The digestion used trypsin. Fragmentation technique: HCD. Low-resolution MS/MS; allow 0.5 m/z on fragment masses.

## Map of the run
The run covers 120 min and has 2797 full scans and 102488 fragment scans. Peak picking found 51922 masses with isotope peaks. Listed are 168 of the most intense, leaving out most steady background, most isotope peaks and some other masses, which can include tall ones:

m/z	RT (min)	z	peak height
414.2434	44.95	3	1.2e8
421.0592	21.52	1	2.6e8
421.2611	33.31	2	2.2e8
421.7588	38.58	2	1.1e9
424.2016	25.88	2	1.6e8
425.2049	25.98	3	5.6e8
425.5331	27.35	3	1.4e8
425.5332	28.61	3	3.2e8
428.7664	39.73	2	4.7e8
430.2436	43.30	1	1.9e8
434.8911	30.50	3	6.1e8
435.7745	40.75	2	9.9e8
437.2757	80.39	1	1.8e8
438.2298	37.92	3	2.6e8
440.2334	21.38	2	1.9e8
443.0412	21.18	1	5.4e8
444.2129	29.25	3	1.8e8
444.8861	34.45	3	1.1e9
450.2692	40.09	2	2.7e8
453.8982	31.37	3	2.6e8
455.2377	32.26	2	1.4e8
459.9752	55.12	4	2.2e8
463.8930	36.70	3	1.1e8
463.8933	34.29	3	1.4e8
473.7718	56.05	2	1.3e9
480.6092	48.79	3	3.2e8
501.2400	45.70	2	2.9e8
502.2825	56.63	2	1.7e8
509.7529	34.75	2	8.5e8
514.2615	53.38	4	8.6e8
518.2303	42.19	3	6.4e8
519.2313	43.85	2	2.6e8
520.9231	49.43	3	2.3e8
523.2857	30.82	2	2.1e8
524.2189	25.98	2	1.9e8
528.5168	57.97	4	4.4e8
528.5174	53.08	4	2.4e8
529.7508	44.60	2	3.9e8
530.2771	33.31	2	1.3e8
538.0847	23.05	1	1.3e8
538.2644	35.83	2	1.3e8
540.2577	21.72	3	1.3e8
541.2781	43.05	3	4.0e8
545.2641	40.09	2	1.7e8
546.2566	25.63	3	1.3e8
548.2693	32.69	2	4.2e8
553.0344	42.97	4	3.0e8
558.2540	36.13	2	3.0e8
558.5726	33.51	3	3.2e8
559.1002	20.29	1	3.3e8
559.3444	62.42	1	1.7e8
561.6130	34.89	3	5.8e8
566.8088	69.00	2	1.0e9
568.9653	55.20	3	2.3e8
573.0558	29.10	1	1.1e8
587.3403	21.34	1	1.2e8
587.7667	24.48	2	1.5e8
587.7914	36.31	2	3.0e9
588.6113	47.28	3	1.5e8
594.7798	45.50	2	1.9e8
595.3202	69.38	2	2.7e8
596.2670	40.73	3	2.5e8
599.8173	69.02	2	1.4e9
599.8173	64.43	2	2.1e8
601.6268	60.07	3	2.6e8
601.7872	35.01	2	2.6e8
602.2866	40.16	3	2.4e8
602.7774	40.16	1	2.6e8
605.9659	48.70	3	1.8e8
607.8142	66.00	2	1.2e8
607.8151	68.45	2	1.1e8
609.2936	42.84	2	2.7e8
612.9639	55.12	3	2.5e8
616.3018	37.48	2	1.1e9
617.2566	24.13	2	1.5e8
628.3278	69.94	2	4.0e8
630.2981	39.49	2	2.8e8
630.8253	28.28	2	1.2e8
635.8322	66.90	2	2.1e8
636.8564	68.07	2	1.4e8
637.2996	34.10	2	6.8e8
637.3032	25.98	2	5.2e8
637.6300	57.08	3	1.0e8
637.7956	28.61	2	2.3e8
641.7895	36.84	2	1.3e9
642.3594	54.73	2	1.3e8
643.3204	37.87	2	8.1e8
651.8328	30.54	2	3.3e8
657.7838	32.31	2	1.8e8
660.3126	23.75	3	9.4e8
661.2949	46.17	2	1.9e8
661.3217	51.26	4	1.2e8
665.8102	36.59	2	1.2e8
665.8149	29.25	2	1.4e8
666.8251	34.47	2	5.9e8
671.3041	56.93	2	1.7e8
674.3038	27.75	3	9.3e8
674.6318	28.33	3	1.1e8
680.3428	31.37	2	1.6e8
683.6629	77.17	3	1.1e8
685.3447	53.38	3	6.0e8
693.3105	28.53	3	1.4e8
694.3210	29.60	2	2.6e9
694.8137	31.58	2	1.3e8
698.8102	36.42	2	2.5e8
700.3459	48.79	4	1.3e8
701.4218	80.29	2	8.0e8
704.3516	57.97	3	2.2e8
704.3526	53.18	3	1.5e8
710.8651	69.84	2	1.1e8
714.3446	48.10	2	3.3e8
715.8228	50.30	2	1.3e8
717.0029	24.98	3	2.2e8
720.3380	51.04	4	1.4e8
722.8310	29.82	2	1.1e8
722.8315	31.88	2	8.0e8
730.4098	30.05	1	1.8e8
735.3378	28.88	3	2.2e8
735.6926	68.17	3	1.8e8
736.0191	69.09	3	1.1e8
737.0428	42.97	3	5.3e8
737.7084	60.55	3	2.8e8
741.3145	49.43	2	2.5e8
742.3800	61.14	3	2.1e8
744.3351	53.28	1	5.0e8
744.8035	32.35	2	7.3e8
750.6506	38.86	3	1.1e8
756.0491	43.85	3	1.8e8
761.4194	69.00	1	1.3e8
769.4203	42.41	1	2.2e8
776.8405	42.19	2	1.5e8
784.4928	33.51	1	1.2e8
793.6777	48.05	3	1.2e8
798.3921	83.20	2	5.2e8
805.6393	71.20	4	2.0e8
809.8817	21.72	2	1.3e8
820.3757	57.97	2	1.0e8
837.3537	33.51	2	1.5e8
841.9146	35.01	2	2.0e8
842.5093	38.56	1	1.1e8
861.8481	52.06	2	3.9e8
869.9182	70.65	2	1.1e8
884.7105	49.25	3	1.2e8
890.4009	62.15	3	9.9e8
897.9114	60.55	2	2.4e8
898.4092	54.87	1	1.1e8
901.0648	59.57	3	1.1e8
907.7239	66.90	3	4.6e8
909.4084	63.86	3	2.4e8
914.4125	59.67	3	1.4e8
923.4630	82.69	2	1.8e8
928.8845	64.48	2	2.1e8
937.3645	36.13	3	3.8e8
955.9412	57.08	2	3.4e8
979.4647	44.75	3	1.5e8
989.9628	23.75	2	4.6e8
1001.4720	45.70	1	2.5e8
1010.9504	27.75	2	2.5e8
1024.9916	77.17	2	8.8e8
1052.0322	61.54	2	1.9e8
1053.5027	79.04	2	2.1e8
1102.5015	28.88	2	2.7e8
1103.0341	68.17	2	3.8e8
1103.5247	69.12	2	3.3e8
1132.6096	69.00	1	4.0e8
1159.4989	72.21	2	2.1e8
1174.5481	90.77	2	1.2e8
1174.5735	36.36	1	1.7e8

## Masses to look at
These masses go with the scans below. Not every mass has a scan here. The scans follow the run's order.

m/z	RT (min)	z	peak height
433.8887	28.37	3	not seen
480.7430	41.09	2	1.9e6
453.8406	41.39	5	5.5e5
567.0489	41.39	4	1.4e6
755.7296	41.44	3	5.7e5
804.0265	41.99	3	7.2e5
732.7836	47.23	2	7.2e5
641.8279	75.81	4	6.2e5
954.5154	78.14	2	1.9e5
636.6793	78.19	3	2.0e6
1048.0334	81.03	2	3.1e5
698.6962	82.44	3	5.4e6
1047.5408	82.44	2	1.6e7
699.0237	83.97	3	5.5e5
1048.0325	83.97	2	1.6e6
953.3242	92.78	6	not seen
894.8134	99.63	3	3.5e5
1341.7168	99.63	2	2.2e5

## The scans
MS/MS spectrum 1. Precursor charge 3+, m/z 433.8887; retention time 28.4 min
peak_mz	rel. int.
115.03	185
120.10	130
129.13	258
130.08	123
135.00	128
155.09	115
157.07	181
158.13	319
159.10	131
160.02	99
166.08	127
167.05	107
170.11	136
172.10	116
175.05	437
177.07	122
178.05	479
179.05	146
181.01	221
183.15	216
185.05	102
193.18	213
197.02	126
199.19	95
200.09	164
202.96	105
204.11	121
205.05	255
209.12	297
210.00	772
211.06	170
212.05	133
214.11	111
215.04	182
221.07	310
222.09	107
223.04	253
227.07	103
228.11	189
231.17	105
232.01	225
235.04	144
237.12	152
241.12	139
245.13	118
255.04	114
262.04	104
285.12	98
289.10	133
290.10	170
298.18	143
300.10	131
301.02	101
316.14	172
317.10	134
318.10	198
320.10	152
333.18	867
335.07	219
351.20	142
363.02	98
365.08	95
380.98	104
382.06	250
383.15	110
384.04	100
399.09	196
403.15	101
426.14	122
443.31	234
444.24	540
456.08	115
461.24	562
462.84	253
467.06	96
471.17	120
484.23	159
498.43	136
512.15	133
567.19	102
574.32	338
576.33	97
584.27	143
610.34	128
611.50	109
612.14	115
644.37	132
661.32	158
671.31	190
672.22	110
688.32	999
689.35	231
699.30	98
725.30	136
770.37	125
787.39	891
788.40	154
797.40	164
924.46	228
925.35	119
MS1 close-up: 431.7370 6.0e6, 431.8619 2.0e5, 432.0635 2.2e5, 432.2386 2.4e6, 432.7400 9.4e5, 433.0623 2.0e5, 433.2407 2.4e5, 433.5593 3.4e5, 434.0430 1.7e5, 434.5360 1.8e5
Rank 1: LNM(+15.99)HVNIQTGR with an M+1 precursor (tentative) or LNM(+15.99)HVN(+0.98)IQTGR (speculative) or LN(+0.98)M(+15.99)HVNIQTGR (speculative)
Peaks accounted for, assuming the first: y1 = 175.05; y2 = 232.01; y3 = 333.18; y4 = 461.24; y5 = 574.32; y6 = 688.32; y7 = 787.39; y8 = 924.46; y8 2+ = 462.84; b2 = 228.11; b4 = 512.15; b6 = 725.30; y1-H2O = 157.07; y2-H2O = 214.11; y2-NH3 = 215.04; y3-NH3 = 316.14; b2-H2O = 210.00; a2 = 200.09; a4 or b8 2+ = 484.23; y6 isotope = 689.35; y7 isotope = 788.40; y8 isotope = 925.35

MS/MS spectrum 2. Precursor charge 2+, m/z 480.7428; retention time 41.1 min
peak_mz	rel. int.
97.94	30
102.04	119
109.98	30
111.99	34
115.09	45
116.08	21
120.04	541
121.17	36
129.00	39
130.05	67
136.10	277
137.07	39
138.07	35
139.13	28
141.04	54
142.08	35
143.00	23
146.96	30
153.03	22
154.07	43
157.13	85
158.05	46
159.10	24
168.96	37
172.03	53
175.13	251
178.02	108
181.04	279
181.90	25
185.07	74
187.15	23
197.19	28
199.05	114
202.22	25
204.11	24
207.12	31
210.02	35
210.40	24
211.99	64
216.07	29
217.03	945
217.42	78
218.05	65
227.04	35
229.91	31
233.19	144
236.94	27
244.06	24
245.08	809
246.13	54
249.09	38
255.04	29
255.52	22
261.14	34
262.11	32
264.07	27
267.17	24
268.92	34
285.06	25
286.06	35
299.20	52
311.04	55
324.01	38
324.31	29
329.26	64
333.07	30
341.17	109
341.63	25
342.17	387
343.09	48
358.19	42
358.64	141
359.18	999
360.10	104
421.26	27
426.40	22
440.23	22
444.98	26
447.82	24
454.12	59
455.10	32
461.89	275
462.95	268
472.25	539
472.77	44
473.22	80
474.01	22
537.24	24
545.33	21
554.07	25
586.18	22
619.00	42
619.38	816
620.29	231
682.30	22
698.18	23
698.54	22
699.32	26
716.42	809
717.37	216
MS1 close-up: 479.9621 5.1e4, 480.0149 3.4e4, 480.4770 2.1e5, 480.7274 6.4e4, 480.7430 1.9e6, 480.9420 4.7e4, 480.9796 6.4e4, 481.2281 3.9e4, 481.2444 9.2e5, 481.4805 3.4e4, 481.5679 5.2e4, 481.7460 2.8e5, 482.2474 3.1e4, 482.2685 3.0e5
Rank 1: DEPFIPSR (firm)
Peaks accounted for: y1 = 175.13; y3 = 359.18; y5 = 619.38; y6 = 716.42; y6 2+ = 358.64; b2 = 245.08; b3 = 342.17; b6 = 699.32; y1-H2O = 157.13; y3-H2O = 341.17; b2-H2O = 227.04; a2 = 217.03; F immonium = 120.04; y3 isotope = 360.10; y5 isotope = 620.29; y6 isotope = 717.37

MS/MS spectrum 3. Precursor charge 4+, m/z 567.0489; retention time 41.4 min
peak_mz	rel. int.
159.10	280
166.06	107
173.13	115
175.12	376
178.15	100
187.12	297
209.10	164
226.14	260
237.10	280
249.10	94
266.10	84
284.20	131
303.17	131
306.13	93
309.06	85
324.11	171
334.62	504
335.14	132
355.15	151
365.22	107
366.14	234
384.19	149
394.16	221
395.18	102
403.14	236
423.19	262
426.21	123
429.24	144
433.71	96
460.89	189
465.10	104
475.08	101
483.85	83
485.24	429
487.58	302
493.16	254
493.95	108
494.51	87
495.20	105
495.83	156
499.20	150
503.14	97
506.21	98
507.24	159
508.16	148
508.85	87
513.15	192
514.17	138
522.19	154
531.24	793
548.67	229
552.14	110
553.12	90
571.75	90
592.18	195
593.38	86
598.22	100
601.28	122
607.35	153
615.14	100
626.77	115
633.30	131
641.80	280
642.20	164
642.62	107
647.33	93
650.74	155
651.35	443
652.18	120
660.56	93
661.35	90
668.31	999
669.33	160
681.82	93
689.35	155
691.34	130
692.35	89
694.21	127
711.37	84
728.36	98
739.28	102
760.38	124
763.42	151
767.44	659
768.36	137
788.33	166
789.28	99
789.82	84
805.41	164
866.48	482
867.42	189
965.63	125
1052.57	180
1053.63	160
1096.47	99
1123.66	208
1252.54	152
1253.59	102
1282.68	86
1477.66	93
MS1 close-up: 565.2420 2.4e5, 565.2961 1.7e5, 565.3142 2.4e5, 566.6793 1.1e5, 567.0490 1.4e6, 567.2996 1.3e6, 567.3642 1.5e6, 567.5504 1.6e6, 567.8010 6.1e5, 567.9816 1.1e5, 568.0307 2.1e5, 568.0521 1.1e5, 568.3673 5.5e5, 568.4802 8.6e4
Rank 1: VSVHVEHPQEASVVVHQVER (firm)
Peaks accounted for: y1 = 175.12; y3 = 403.14; y4 = 531.24; y4 2+ = 266.10; y5 = 668.31; y5 2+ = 334.62; y6 = 767.44; y6 2+ = 384.19; y7 = 866.48; y8 = 965.63; y9 = 1052.57; y10 = 1123.66; y11 2+ = 626.77; b2 = 187.12; b4 = 423.19; b6 = 651.35; b7 = 788.33; b9 2+ = 507.24; b10 2+ = 571.75; b11 2+ = 607.35; b12 2+ = 650.74; b6-H2O = 633.30; a2 = 159.10; a7 = 760.38; y12 2+ or b13-H2O 2+ = 691.34; b6 isotope = 652.18; y5 isotope = 669.33; y6 isotope = 768.36; b7 isotope = 789.28

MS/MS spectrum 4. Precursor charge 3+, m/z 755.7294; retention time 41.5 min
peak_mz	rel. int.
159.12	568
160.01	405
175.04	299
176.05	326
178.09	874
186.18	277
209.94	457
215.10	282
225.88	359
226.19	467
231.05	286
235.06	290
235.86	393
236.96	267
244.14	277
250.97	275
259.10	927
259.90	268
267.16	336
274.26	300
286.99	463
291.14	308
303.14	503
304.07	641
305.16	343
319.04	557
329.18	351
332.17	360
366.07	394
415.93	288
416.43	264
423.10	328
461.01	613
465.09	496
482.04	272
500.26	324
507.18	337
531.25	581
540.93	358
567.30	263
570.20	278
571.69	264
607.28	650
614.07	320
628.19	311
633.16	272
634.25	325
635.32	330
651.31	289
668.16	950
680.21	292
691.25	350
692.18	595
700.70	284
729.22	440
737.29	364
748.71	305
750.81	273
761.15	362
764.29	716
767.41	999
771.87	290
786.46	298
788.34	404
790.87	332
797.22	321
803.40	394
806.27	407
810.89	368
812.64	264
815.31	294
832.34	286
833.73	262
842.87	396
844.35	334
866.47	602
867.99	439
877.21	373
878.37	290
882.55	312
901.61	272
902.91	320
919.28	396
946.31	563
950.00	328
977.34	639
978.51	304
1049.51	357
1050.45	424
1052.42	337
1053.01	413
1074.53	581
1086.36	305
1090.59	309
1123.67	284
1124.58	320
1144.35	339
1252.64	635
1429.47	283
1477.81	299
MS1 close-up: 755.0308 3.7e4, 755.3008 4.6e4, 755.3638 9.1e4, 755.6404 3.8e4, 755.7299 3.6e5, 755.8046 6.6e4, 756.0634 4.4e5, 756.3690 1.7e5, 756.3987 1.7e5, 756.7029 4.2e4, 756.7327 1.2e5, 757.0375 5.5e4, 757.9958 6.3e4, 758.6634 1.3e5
The same neutral mass as scan 3, in a different charge state and at about the same time. Shared peaks include scan 3's b10 2+, b11 2+, y1, y4, y6, y7, y9 and y10.
Rank 1: VSVHVEHPQEASVVVHQVER (firm)
Peaks accounted for: y1 = 175.04; y2 = 304.07; y4 = 531.25; y6 = 767.41; y7 = 866.47; y9 = 1052.42; y10 = 1123.67; y11 = 1252.64; y13 = 1477.81; b7 = 788.34; b9 2+ = 507.18; b10 2+ = 571.69; b11 2+ = 607.28; b13 2+ = 700.70; b16 2+ = 867.99; a2 = 159.12; b6 or y5-NH3 = 651.31

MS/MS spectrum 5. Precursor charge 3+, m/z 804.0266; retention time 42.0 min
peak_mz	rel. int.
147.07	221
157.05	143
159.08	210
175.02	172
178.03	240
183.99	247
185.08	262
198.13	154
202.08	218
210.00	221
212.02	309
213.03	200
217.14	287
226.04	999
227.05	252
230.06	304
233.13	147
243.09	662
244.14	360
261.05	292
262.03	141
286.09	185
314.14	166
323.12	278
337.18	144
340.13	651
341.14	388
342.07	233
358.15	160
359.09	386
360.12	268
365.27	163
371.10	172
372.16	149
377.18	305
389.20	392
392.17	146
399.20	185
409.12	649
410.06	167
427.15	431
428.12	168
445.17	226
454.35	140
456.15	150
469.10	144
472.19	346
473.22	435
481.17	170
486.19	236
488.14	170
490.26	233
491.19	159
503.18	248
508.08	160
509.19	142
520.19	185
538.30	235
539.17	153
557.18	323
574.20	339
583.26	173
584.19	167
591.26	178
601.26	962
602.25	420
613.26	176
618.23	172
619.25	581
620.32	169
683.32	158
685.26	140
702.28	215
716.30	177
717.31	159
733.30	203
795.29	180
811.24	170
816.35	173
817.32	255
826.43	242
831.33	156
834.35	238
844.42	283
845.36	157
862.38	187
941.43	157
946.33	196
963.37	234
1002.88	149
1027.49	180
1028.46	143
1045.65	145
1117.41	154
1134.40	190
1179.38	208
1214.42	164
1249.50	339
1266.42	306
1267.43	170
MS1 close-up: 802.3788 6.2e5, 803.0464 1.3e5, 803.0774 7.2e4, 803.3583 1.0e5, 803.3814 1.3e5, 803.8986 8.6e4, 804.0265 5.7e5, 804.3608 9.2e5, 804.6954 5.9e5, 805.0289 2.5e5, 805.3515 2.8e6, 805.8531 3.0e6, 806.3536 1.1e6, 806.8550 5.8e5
Rank 1: QTFLEPQNSVSSEETDDNKQN (firm)
Peaks accounted for: y2 = 261.05; y3 = 389.20; y4 = 503.18; y5 = 618.23; y6 = 733.30; y7 = 834.35; y8 = 963.37; y10 = 1179.38; y11 = 1266.42; y12 2+ = 683.32; b2 = 230.06; b3 = 377.18; b4 = 490.26; b5 = 619.25; b6 = 716.30; b7 = 844.42; y2-H2O = 243.09; y4-NH3 = 486.19; y7-NH3 = 817.32; y8-NH3 = 946.33; b2-H2O = 212.02; b3-H2O = 359.09; b4-H2O = 472.19; b4-NH3 = 473.22; b8-NH3 = 941.43; a2 = 202.08; a5 = 591.26; b5-H2O or y5-NH3 = 601.26; y7-H2O or a7 = 816.35; b5 isotope = 620.32; b7 isotope = 845.36; y11 isotope = 1267.43

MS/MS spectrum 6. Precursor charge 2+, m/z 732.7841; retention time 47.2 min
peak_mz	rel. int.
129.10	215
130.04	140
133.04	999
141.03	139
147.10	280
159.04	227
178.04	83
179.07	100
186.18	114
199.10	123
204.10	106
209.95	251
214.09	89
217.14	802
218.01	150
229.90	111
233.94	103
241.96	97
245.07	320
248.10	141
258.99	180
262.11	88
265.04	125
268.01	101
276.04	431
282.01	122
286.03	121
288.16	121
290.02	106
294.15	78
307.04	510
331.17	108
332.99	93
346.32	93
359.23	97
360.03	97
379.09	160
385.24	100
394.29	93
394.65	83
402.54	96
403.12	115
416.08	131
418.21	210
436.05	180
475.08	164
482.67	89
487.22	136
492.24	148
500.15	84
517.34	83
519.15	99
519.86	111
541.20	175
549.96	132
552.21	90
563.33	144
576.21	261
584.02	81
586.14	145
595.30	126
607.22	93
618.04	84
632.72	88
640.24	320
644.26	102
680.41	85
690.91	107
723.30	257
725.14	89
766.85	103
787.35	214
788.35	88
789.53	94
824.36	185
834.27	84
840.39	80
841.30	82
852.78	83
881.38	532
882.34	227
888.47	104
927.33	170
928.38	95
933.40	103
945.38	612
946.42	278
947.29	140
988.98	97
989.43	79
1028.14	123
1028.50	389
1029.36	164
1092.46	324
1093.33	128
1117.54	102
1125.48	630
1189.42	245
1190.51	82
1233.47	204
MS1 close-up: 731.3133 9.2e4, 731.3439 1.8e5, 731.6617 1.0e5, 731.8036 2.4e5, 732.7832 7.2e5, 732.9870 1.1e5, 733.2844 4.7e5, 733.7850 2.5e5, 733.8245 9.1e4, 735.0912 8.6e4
Rank 1: DC(+57.02)PFGTFGM(+15.99)EC(+57.02)K (firm)
Peaks accounted for: y1 = 147.10; y2 = 307.04; y5 = 640.24; y6 = 787.35; y6 2+ = 394.29; y7 = 888.47; y8 = 945.38; y9 = 1092.46; y10 = 1189.42; y10 2+ = 595.30; b2 = 276.04; y1-H2O = 129.10; y3-H2O = 418.21; y8-H2O = 927.33; a2 = 248.10; a4 = 492.24; y6 isotope = 788.35; y8 isotope = 946.42; y9 isotope = 1093.33; y10 isotope = 1190.51

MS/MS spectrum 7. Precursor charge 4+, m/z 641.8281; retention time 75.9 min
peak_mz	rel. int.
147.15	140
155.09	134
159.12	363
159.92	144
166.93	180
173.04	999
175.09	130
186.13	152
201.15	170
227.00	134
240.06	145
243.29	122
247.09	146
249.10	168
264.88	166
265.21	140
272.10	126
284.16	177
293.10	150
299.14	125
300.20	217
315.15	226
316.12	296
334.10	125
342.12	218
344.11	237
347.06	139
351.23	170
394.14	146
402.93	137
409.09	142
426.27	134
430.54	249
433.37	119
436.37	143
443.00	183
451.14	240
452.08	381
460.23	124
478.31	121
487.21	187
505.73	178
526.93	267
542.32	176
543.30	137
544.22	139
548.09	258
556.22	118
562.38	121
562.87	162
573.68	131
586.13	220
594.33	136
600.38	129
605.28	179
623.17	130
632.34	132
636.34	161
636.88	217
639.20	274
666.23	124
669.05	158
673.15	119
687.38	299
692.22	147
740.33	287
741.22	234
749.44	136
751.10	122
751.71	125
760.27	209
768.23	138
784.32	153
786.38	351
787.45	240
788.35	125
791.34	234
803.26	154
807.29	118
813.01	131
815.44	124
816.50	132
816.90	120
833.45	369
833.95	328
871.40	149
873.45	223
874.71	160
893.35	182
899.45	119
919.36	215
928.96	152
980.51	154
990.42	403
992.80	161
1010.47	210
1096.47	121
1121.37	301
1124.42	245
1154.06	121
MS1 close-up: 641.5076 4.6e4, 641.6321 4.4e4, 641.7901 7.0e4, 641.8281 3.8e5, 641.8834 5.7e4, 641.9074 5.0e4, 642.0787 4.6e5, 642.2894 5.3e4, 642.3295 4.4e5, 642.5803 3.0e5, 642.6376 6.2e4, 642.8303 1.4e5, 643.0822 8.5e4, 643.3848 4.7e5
Rank 1: TVGGKEDVIWELLNHAQEH(+57.02)FGK (speculative) or TVGGKEDVIWELLNH(+57.02)AQEHFGK (speculative) or TVGGKEDVIWELLNHAQE(+57.02)HFGK (speculative)
Peaks accounted for, assuming the first: y1 = 147.15; y3 = 351.23; y7 = 873.45; y8 = 1010.47; y9 = 1124.42; y12 2+ = 740.33; y13 2+ = 833.45; y19 2+ = 1154.06; b2 = 201.15; b4 = 315.15; b7 = 687.38; b8 = 786.38; b9 = 899.45; y2-H2O = 186.13; y6-H2O = 784.32; b5-NH3 = 426.27; a2 = 173.04; W immonium = 159.12

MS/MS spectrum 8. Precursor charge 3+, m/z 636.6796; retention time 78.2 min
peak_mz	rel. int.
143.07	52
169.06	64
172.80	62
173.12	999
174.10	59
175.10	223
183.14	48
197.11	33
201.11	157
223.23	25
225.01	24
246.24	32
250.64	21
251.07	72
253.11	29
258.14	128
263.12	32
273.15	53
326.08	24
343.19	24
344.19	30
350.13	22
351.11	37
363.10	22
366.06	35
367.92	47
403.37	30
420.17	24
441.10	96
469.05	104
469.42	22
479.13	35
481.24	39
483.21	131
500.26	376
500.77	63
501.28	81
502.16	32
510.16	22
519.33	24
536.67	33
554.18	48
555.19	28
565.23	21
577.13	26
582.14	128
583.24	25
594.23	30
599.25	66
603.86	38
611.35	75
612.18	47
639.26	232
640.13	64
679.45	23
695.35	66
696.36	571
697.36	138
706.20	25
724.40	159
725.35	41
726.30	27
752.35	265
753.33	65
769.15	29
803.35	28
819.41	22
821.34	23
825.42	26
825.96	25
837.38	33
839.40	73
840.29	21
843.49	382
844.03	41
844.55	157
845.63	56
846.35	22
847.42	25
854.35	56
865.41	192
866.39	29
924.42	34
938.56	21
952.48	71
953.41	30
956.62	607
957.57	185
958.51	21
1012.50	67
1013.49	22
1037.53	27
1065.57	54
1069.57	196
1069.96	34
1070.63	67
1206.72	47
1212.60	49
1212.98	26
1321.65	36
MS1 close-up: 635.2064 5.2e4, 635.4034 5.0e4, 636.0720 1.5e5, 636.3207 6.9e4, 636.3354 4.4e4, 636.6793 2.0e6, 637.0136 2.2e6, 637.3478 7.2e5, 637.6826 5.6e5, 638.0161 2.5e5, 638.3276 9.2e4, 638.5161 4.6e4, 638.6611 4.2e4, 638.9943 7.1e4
Rank 1: SLGLTDDHIIFPVPIDR (firm)
Peaks accounted for: y1 = 175.10; y4 = 500.26; y5 = 599.25; y6 = 696.36; y7 = 843.49; y8 = 956.62; y9 = 1069.57; y10 = 1206.72; y10 2+ = 603.86; y11 = 1321.65; y14 2+ = 825.96; b2 = 201.11; b3 = 258.14; b8 = 839.40; b8 2+ = 420.17; b9 = 952.48; b10 = 1065.57; b11 = 1212.60; y2-NH3 = 273.15; y4-NH3 = 483.21; y7-H2O = 825.42; b2-H2O = 183.14; b8-H2O = 821.34; a2 = 173.12; y6 isotope = 697.36; b8 isotope = 840.29; b9 isotope = 953.41; y8 isotope = 957.57

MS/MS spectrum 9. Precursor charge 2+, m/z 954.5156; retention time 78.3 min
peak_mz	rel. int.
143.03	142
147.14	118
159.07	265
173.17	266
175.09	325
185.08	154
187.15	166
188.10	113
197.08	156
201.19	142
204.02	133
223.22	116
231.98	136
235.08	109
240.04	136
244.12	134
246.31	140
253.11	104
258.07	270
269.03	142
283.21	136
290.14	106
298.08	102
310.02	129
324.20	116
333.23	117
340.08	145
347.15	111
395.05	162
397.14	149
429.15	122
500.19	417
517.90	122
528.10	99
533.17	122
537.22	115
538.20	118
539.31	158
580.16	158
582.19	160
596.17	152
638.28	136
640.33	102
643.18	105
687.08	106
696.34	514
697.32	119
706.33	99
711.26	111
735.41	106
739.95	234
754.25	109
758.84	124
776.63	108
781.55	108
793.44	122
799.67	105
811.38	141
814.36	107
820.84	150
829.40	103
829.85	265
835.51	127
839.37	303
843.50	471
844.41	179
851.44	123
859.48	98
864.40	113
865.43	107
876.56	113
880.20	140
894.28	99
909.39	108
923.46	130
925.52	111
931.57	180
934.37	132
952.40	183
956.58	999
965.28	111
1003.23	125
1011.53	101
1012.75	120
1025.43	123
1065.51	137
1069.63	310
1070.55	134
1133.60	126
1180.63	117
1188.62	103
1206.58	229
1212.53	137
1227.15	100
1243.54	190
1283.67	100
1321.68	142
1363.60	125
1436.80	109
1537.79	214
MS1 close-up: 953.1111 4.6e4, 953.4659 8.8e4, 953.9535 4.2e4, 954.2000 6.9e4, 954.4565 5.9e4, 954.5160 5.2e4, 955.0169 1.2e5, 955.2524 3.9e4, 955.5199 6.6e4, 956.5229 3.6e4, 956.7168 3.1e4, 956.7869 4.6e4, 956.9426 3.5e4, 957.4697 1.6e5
The same neutral mass as scan 8, at another charge and at about the same time. Recurring here: that scan's y1, y4, y6, y7, y8, y9, y10 and y11.
Rank 1: SLGLTDDHIIFPVPIDR (firm)
Peaks accounted for: y1 = 175.09; y2 = 290.14; y4 = 500.19; y6 = 696.34; y7 = 843.50; y8 = 956.58; y9 = 1069.63; y10 = 1206.58; y11 = 1321.68; y12 = 1436.80; y13 = 1537.79; b2 = 201.19; b3 = 258.07; b8 = 839.37; b9 = 952.40; b10 = 1065.51; b11 = 1212.53; y10-H2O = 1188.62; b3-H2O = 240.04; b9-H2O = 934.37; a2 = 173.17; y6 isotope = 697.32; y7 isotope = 844.41; y9 isotope = 1070.55

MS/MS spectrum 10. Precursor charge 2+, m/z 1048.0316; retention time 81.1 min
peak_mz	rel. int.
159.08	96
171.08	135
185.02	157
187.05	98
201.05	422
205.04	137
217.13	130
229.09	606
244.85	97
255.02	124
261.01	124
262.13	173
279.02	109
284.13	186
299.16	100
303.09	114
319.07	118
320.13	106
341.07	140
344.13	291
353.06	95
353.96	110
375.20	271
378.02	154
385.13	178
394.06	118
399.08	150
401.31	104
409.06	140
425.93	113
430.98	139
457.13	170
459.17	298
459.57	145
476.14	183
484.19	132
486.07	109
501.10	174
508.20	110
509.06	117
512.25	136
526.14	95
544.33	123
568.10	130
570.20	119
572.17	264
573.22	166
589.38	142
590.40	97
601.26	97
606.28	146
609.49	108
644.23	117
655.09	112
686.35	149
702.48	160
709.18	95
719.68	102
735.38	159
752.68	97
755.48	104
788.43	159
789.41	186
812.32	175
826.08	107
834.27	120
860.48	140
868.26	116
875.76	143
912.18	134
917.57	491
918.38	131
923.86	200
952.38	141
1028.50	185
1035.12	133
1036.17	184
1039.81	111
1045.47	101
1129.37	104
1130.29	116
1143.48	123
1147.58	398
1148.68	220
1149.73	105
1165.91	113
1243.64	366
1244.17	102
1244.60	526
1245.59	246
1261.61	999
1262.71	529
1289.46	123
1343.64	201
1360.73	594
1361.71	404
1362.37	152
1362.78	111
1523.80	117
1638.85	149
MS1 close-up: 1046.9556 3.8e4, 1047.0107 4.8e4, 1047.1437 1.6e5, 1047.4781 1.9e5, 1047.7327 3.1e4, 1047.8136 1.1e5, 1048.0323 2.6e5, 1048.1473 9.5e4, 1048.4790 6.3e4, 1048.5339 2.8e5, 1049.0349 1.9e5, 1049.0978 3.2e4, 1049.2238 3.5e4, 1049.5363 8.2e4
Rank 1: DLLDDYVNTQ(+0.98)GASLLTLSR (tentative) or DLLDDYVN(+0.98)TQGASLLTLSR (tentative)
Peaks accounted for, assuming the first: y2 = 262.13; y3 = 375.20; y4 = 476.14; y5 = 589.38; y6 = 702.48; y7 = 789.41; y8 = 860.48; y9 = 917.57; y11 = 1147.58; y12 = 1261.61; y13 = 1360.73; y14 = 1523.80; y15 = 1638.85; b2 = 229.09; b4 = 457.13; b5 = 572.17; b6 = 735.38; b7 = 834.27; y10-H2O = 1028.50; y12-H2O = 1243.64; y12-NH3 = 1244.60; y13-NH3 = 1343.64; b12-NH3 = 1289.46; a2 = 201.05; y4-NH3 or y9 2+ = 459.17; y9 isotope = 918.38; y11 isotope = 1148.68; y12-NH3 isotope = 1245.59; y12 isotope = 1262.71; y13 isotope = 1361.71

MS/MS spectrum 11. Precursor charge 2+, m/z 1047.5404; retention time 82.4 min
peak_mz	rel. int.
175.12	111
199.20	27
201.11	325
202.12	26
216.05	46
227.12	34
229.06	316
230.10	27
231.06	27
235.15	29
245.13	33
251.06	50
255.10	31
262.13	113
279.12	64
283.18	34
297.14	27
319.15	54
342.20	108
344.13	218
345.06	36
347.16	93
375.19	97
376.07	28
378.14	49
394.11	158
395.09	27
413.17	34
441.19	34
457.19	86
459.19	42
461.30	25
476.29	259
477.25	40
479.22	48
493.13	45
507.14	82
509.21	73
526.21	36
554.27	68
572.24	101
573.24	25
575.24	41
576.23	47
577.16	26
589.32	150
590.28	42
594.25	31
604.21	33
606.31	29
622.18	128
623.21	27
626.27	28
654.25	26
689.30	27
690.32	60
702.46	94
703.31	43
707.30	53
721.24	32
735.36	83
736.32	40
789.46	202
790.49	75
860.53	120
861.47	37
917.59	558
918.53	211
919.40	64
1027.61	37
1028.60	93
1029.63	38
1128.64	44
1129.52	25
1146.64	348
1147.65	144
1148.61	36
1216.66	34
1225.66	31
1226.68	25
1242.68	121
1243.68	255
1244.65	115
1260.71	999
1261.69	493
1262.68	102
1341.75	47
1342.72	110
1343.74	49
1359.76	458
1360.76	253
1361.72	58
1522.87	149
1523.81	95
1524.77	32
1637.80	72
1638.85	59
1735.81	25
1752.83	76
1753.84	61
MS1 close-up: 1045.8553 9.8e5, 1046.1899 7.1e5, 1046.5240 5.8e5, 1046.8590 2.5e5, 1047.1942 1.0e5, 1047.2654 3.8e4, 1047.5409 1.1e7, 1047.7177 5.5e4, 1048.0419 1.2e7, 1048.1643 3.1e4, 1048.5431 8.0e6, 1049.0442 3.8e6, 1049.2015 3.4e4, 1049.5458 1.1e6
Rank 1: DLLDDYVNTQGASLLTLSR (firm)
Peaks accounted for: y1 = 175.12; y2 = 262.13; y3 = 375.19; y4 = 476.29; y5 = 589.32; y6 = 702.46; y7 = 789.46; y8 = 860.53; y9 = 917.59; y11 = 1146.64; y12 = 1260.71; y13 = 1359.76; y14 = 1522.87; y15 = 1637.80; y16 = 1752.83; b2 = 229.06; b3 = 342.20; b4 = 457.19; b5 = 572.24; b6 = 735.36; y2-NH3 = 245.13; y10-H2O = 1027.61; y10-NH3 = 1028.60; y11-H2O = 1128.64; y12-H2O = 1242.68; y12-NH3 = 1243.68; y13-H2O = 1341.75; y13-NH3 = 1342.72; y16-NH3 = 1735.81; b5-H2O = 554.27; b11-H2O = 1216.66; a2 = 201.11; a6 = 707.30; y3 isotope = 376.07; y4 isotope = 477.25; b5 isotope = 573.24; y5 isotope = 590.28; y6 isotope = 703.31; b6 isotope = 736.32; y7 isotope = 790.49; y8 isotope = 861.47; y9 isotope = 918.53; y10-NH3 isotope = 1029.63; y11 isotope = 1147.65; y12-NH3 isotope = 1244.65; y12 isotope = 1261.69; y13-NH3 isotope = 1343.74; y13 isotope = 1360.76; y14 isotope = 1523.81; y15 isotope = 1638.85; y16 isotope = 1753.84

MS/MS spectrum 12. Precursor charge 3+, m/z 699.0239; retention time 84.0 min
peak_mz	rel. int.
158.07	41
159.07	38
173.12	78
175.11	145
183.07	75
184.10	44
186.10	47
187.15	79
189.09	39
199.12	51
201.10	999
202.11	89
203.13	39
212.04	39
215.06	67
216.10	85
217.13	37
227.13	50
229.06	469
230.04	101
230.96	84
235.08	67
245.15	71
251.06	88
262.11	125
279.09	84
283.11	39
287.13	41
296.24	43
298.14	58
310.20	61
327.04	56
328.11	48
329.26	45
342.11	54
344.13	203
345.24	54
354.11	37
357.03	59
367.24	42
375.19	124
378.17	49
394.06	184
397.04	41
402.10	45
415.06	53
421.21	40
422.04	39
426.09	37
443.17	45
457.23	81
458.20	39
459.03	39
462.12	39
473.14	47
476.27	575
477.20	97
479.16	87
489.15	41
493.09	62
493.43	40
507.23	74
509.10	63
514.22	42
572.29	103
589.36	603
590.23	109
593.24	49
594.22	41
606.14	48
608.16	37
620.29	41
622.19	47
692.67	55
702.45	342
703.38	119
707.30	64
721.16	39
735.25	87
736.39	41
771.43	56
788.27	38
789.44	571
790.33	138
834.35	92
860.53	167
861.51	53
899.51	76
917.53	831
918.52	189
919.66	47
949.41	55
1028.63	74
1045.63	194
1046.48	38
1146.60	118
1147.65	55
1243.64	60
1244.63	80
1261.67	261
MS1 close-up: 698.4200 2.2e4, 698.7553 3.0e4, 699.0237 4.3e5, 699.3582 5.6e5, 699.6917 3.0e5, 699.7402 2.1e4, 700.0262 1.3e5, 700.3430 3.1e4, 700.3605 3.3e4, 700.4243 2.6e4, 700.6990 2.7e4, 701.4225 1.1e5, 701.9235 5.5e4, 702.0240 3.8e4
Against scan 11, the neutral mass is about 0.98 Da heavier. Recurring here: scan 11's y2, y3, y4, y5, y6, y7, y8 and y11.
Rank 1: DLLDDYVN(+0.98)TQGASLLTLSR (good)
Peaks accounted for: y1 = 175.11; y2 = 262.11; y3 = 375.19; y4 = 476.27; y5 = 589.36; y6 = 702.45; y7 = 789.44; y8 = 860.53; y10 = 1045.63; y11 = 1146.60; y12 = 1261.67; b2 = 229.06; b3 = 342.11; b4 = 457.23; b5 = 572.29; b6 = 735.25; b7 = 834.35; b8 = 949.41; y1-NH3 = 158.07; y2-NH3 = 245.15; y7-H2O = 771.43; y12-NH3 = 1244.63; a2 = 201.10; y9 or b17 2+ = 917.53; y4 isotope = 477.20; y5 isotope = 590.23; y6 isotope = 703.38; b6 isotope = 736.39; y7 isotope = 790.33; y8 isotope = 861.51; y10 isotope = 1046.48; y11 isotope = 1147.65

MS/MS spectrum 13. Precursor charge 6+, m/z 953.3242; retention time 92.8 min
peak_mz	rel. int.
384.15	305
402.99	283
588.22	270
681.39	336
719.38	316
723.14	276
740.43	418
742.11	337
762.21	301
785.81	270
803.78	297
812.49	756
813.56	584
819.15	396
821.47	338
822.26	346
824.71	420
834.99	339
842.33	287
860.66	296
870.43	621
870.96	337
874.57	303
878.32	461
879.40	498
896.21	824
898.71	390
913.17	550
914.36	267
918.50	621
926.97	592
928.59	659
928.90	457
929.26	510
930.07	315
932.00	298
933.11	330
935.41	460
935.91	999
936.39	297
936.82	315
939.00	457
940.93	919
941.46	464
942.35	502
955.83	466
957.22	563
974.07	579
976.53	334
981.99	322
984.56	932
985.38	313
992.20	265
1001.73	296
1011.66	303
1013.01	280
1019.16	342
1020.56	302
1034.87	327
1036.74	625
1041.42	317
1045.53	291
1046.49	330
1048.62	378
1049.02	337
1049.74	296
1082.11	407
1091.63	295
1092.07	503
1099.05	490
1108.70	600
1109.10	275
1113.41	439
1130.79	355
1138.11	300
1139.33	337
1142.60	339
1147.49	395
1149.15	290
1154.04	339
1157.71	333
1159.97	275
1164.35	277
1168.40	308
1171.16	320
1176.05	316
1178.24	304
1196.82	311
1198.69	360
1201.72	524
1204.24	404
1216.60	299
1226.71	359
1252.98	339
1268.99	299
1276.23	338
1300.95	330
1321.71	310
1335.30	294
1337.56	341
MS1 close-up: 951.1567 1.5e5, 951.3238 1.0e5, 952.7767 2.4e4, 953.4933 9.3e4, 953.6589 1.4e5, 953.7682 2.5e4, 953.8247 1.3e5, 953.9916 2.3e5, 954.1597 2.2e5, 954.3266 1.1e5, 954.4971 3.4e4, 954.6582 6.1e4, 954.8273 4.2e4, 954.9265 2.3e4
Rank 1: unidentified

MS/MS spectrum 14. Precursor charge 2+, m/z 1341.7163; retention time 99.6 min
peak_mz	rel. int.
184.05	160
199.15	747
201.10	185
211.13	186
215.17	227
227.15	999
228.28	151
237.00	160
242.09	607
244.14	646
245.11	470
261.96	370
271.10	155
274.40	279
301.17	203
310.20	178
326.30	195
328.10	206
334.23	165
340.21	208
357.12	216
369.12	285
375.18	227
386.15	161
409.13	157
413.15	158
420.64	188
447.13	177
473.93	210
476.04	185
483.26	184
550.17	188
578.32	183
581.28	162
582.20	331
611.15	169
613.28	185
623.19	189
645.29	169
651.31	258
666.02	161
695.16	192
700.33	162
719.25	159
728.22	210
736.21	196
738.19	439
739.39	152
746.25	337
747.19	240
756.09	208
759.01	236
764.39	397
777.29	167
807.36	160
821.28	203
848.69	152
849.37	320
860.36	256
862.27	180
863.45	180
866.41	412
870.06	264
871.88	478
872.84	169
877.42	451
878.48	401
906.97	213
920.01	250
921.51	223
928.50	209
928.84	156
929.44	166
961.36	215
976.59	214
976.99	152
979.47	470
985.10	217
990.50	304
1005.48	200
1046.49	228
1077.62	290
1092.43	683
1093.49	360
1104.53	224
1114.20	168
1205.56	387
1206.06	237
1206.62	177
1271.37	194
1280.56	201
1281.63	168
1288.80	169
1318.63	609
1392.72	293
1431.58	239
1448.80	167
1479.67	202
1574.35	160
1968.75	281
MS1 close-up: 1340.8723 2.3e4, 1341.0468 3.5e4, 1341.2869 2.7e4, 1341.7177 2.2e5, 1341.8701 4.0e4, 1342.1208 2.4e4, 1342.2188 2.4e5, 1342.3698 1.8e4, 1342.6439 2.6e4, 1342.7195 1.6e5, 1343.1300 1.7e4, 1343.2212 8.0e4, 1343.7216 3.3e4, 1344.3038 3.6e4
Rank 1: IITYSGELLLQGVHDDVDIILLQD (good)
Peaks accounted for: y2 = 261.96; y3 = 375.18; y8 = 928.50; b2 = 227.15; b3 = 328.10; b5 = 578.32; b7 = 764.39; b8 = 877.42; b9 = 990.50; b12 = 1288.80; b18 2+ = 985.10; y3-H2O = 357.12; b3-H2O = 310.20; b7-H2O = 746.25; a2 = 199.15

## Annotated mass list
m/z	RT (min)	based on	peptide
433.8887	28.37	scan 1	LNM(+15.99)HVNIQTGR with an M+1 precursor (modification uncertain)
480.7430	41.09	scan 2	DEPFIPSR
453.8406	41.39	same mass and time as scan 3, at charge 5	VSVHVEHPQEASVVVHQVER
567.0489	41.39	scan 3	VSVHVEHPQEASVVVHQVER
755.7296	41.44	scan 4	VSVHVEHPQEASVVVHQVER
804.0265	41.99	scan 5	QTFLEPQNSVSSEETDDNKQN
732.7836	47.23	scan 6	DC(+57.02)PFGTFGM(+15.99)EC(+57.02)K
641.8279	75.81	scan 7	TVGGKEDVIWELLNHAQEH(+57.02)FGK (only a guess)
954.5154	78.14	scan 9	SLGLTDDHIIFPVPIDR
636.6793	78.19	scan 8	SLGLTDDHIIFPVPIDR
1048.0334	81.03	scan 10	DLLDDYVNTQ(+0.98)GASLLTLSR (site uncertain)
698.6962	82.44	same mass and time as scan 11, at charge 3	DLLDDYVNTQGASLLTLSR
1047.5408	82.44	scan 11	DLLDDYVNTQGASLLTLSR
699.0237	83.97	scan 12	DLLDDYVN(+0.98)TQGASLLTLSR
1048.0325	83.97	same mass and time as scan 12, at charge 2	DLLDDYVN(+0.98)TQGASLLTLSR
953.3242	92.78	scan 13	not assigned
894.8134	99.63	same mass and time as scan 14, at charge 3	IITYSGELLLQGVHDDVDIILLQD
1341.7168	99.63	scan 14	IITYSGELLLQGVHDDVDIILLQD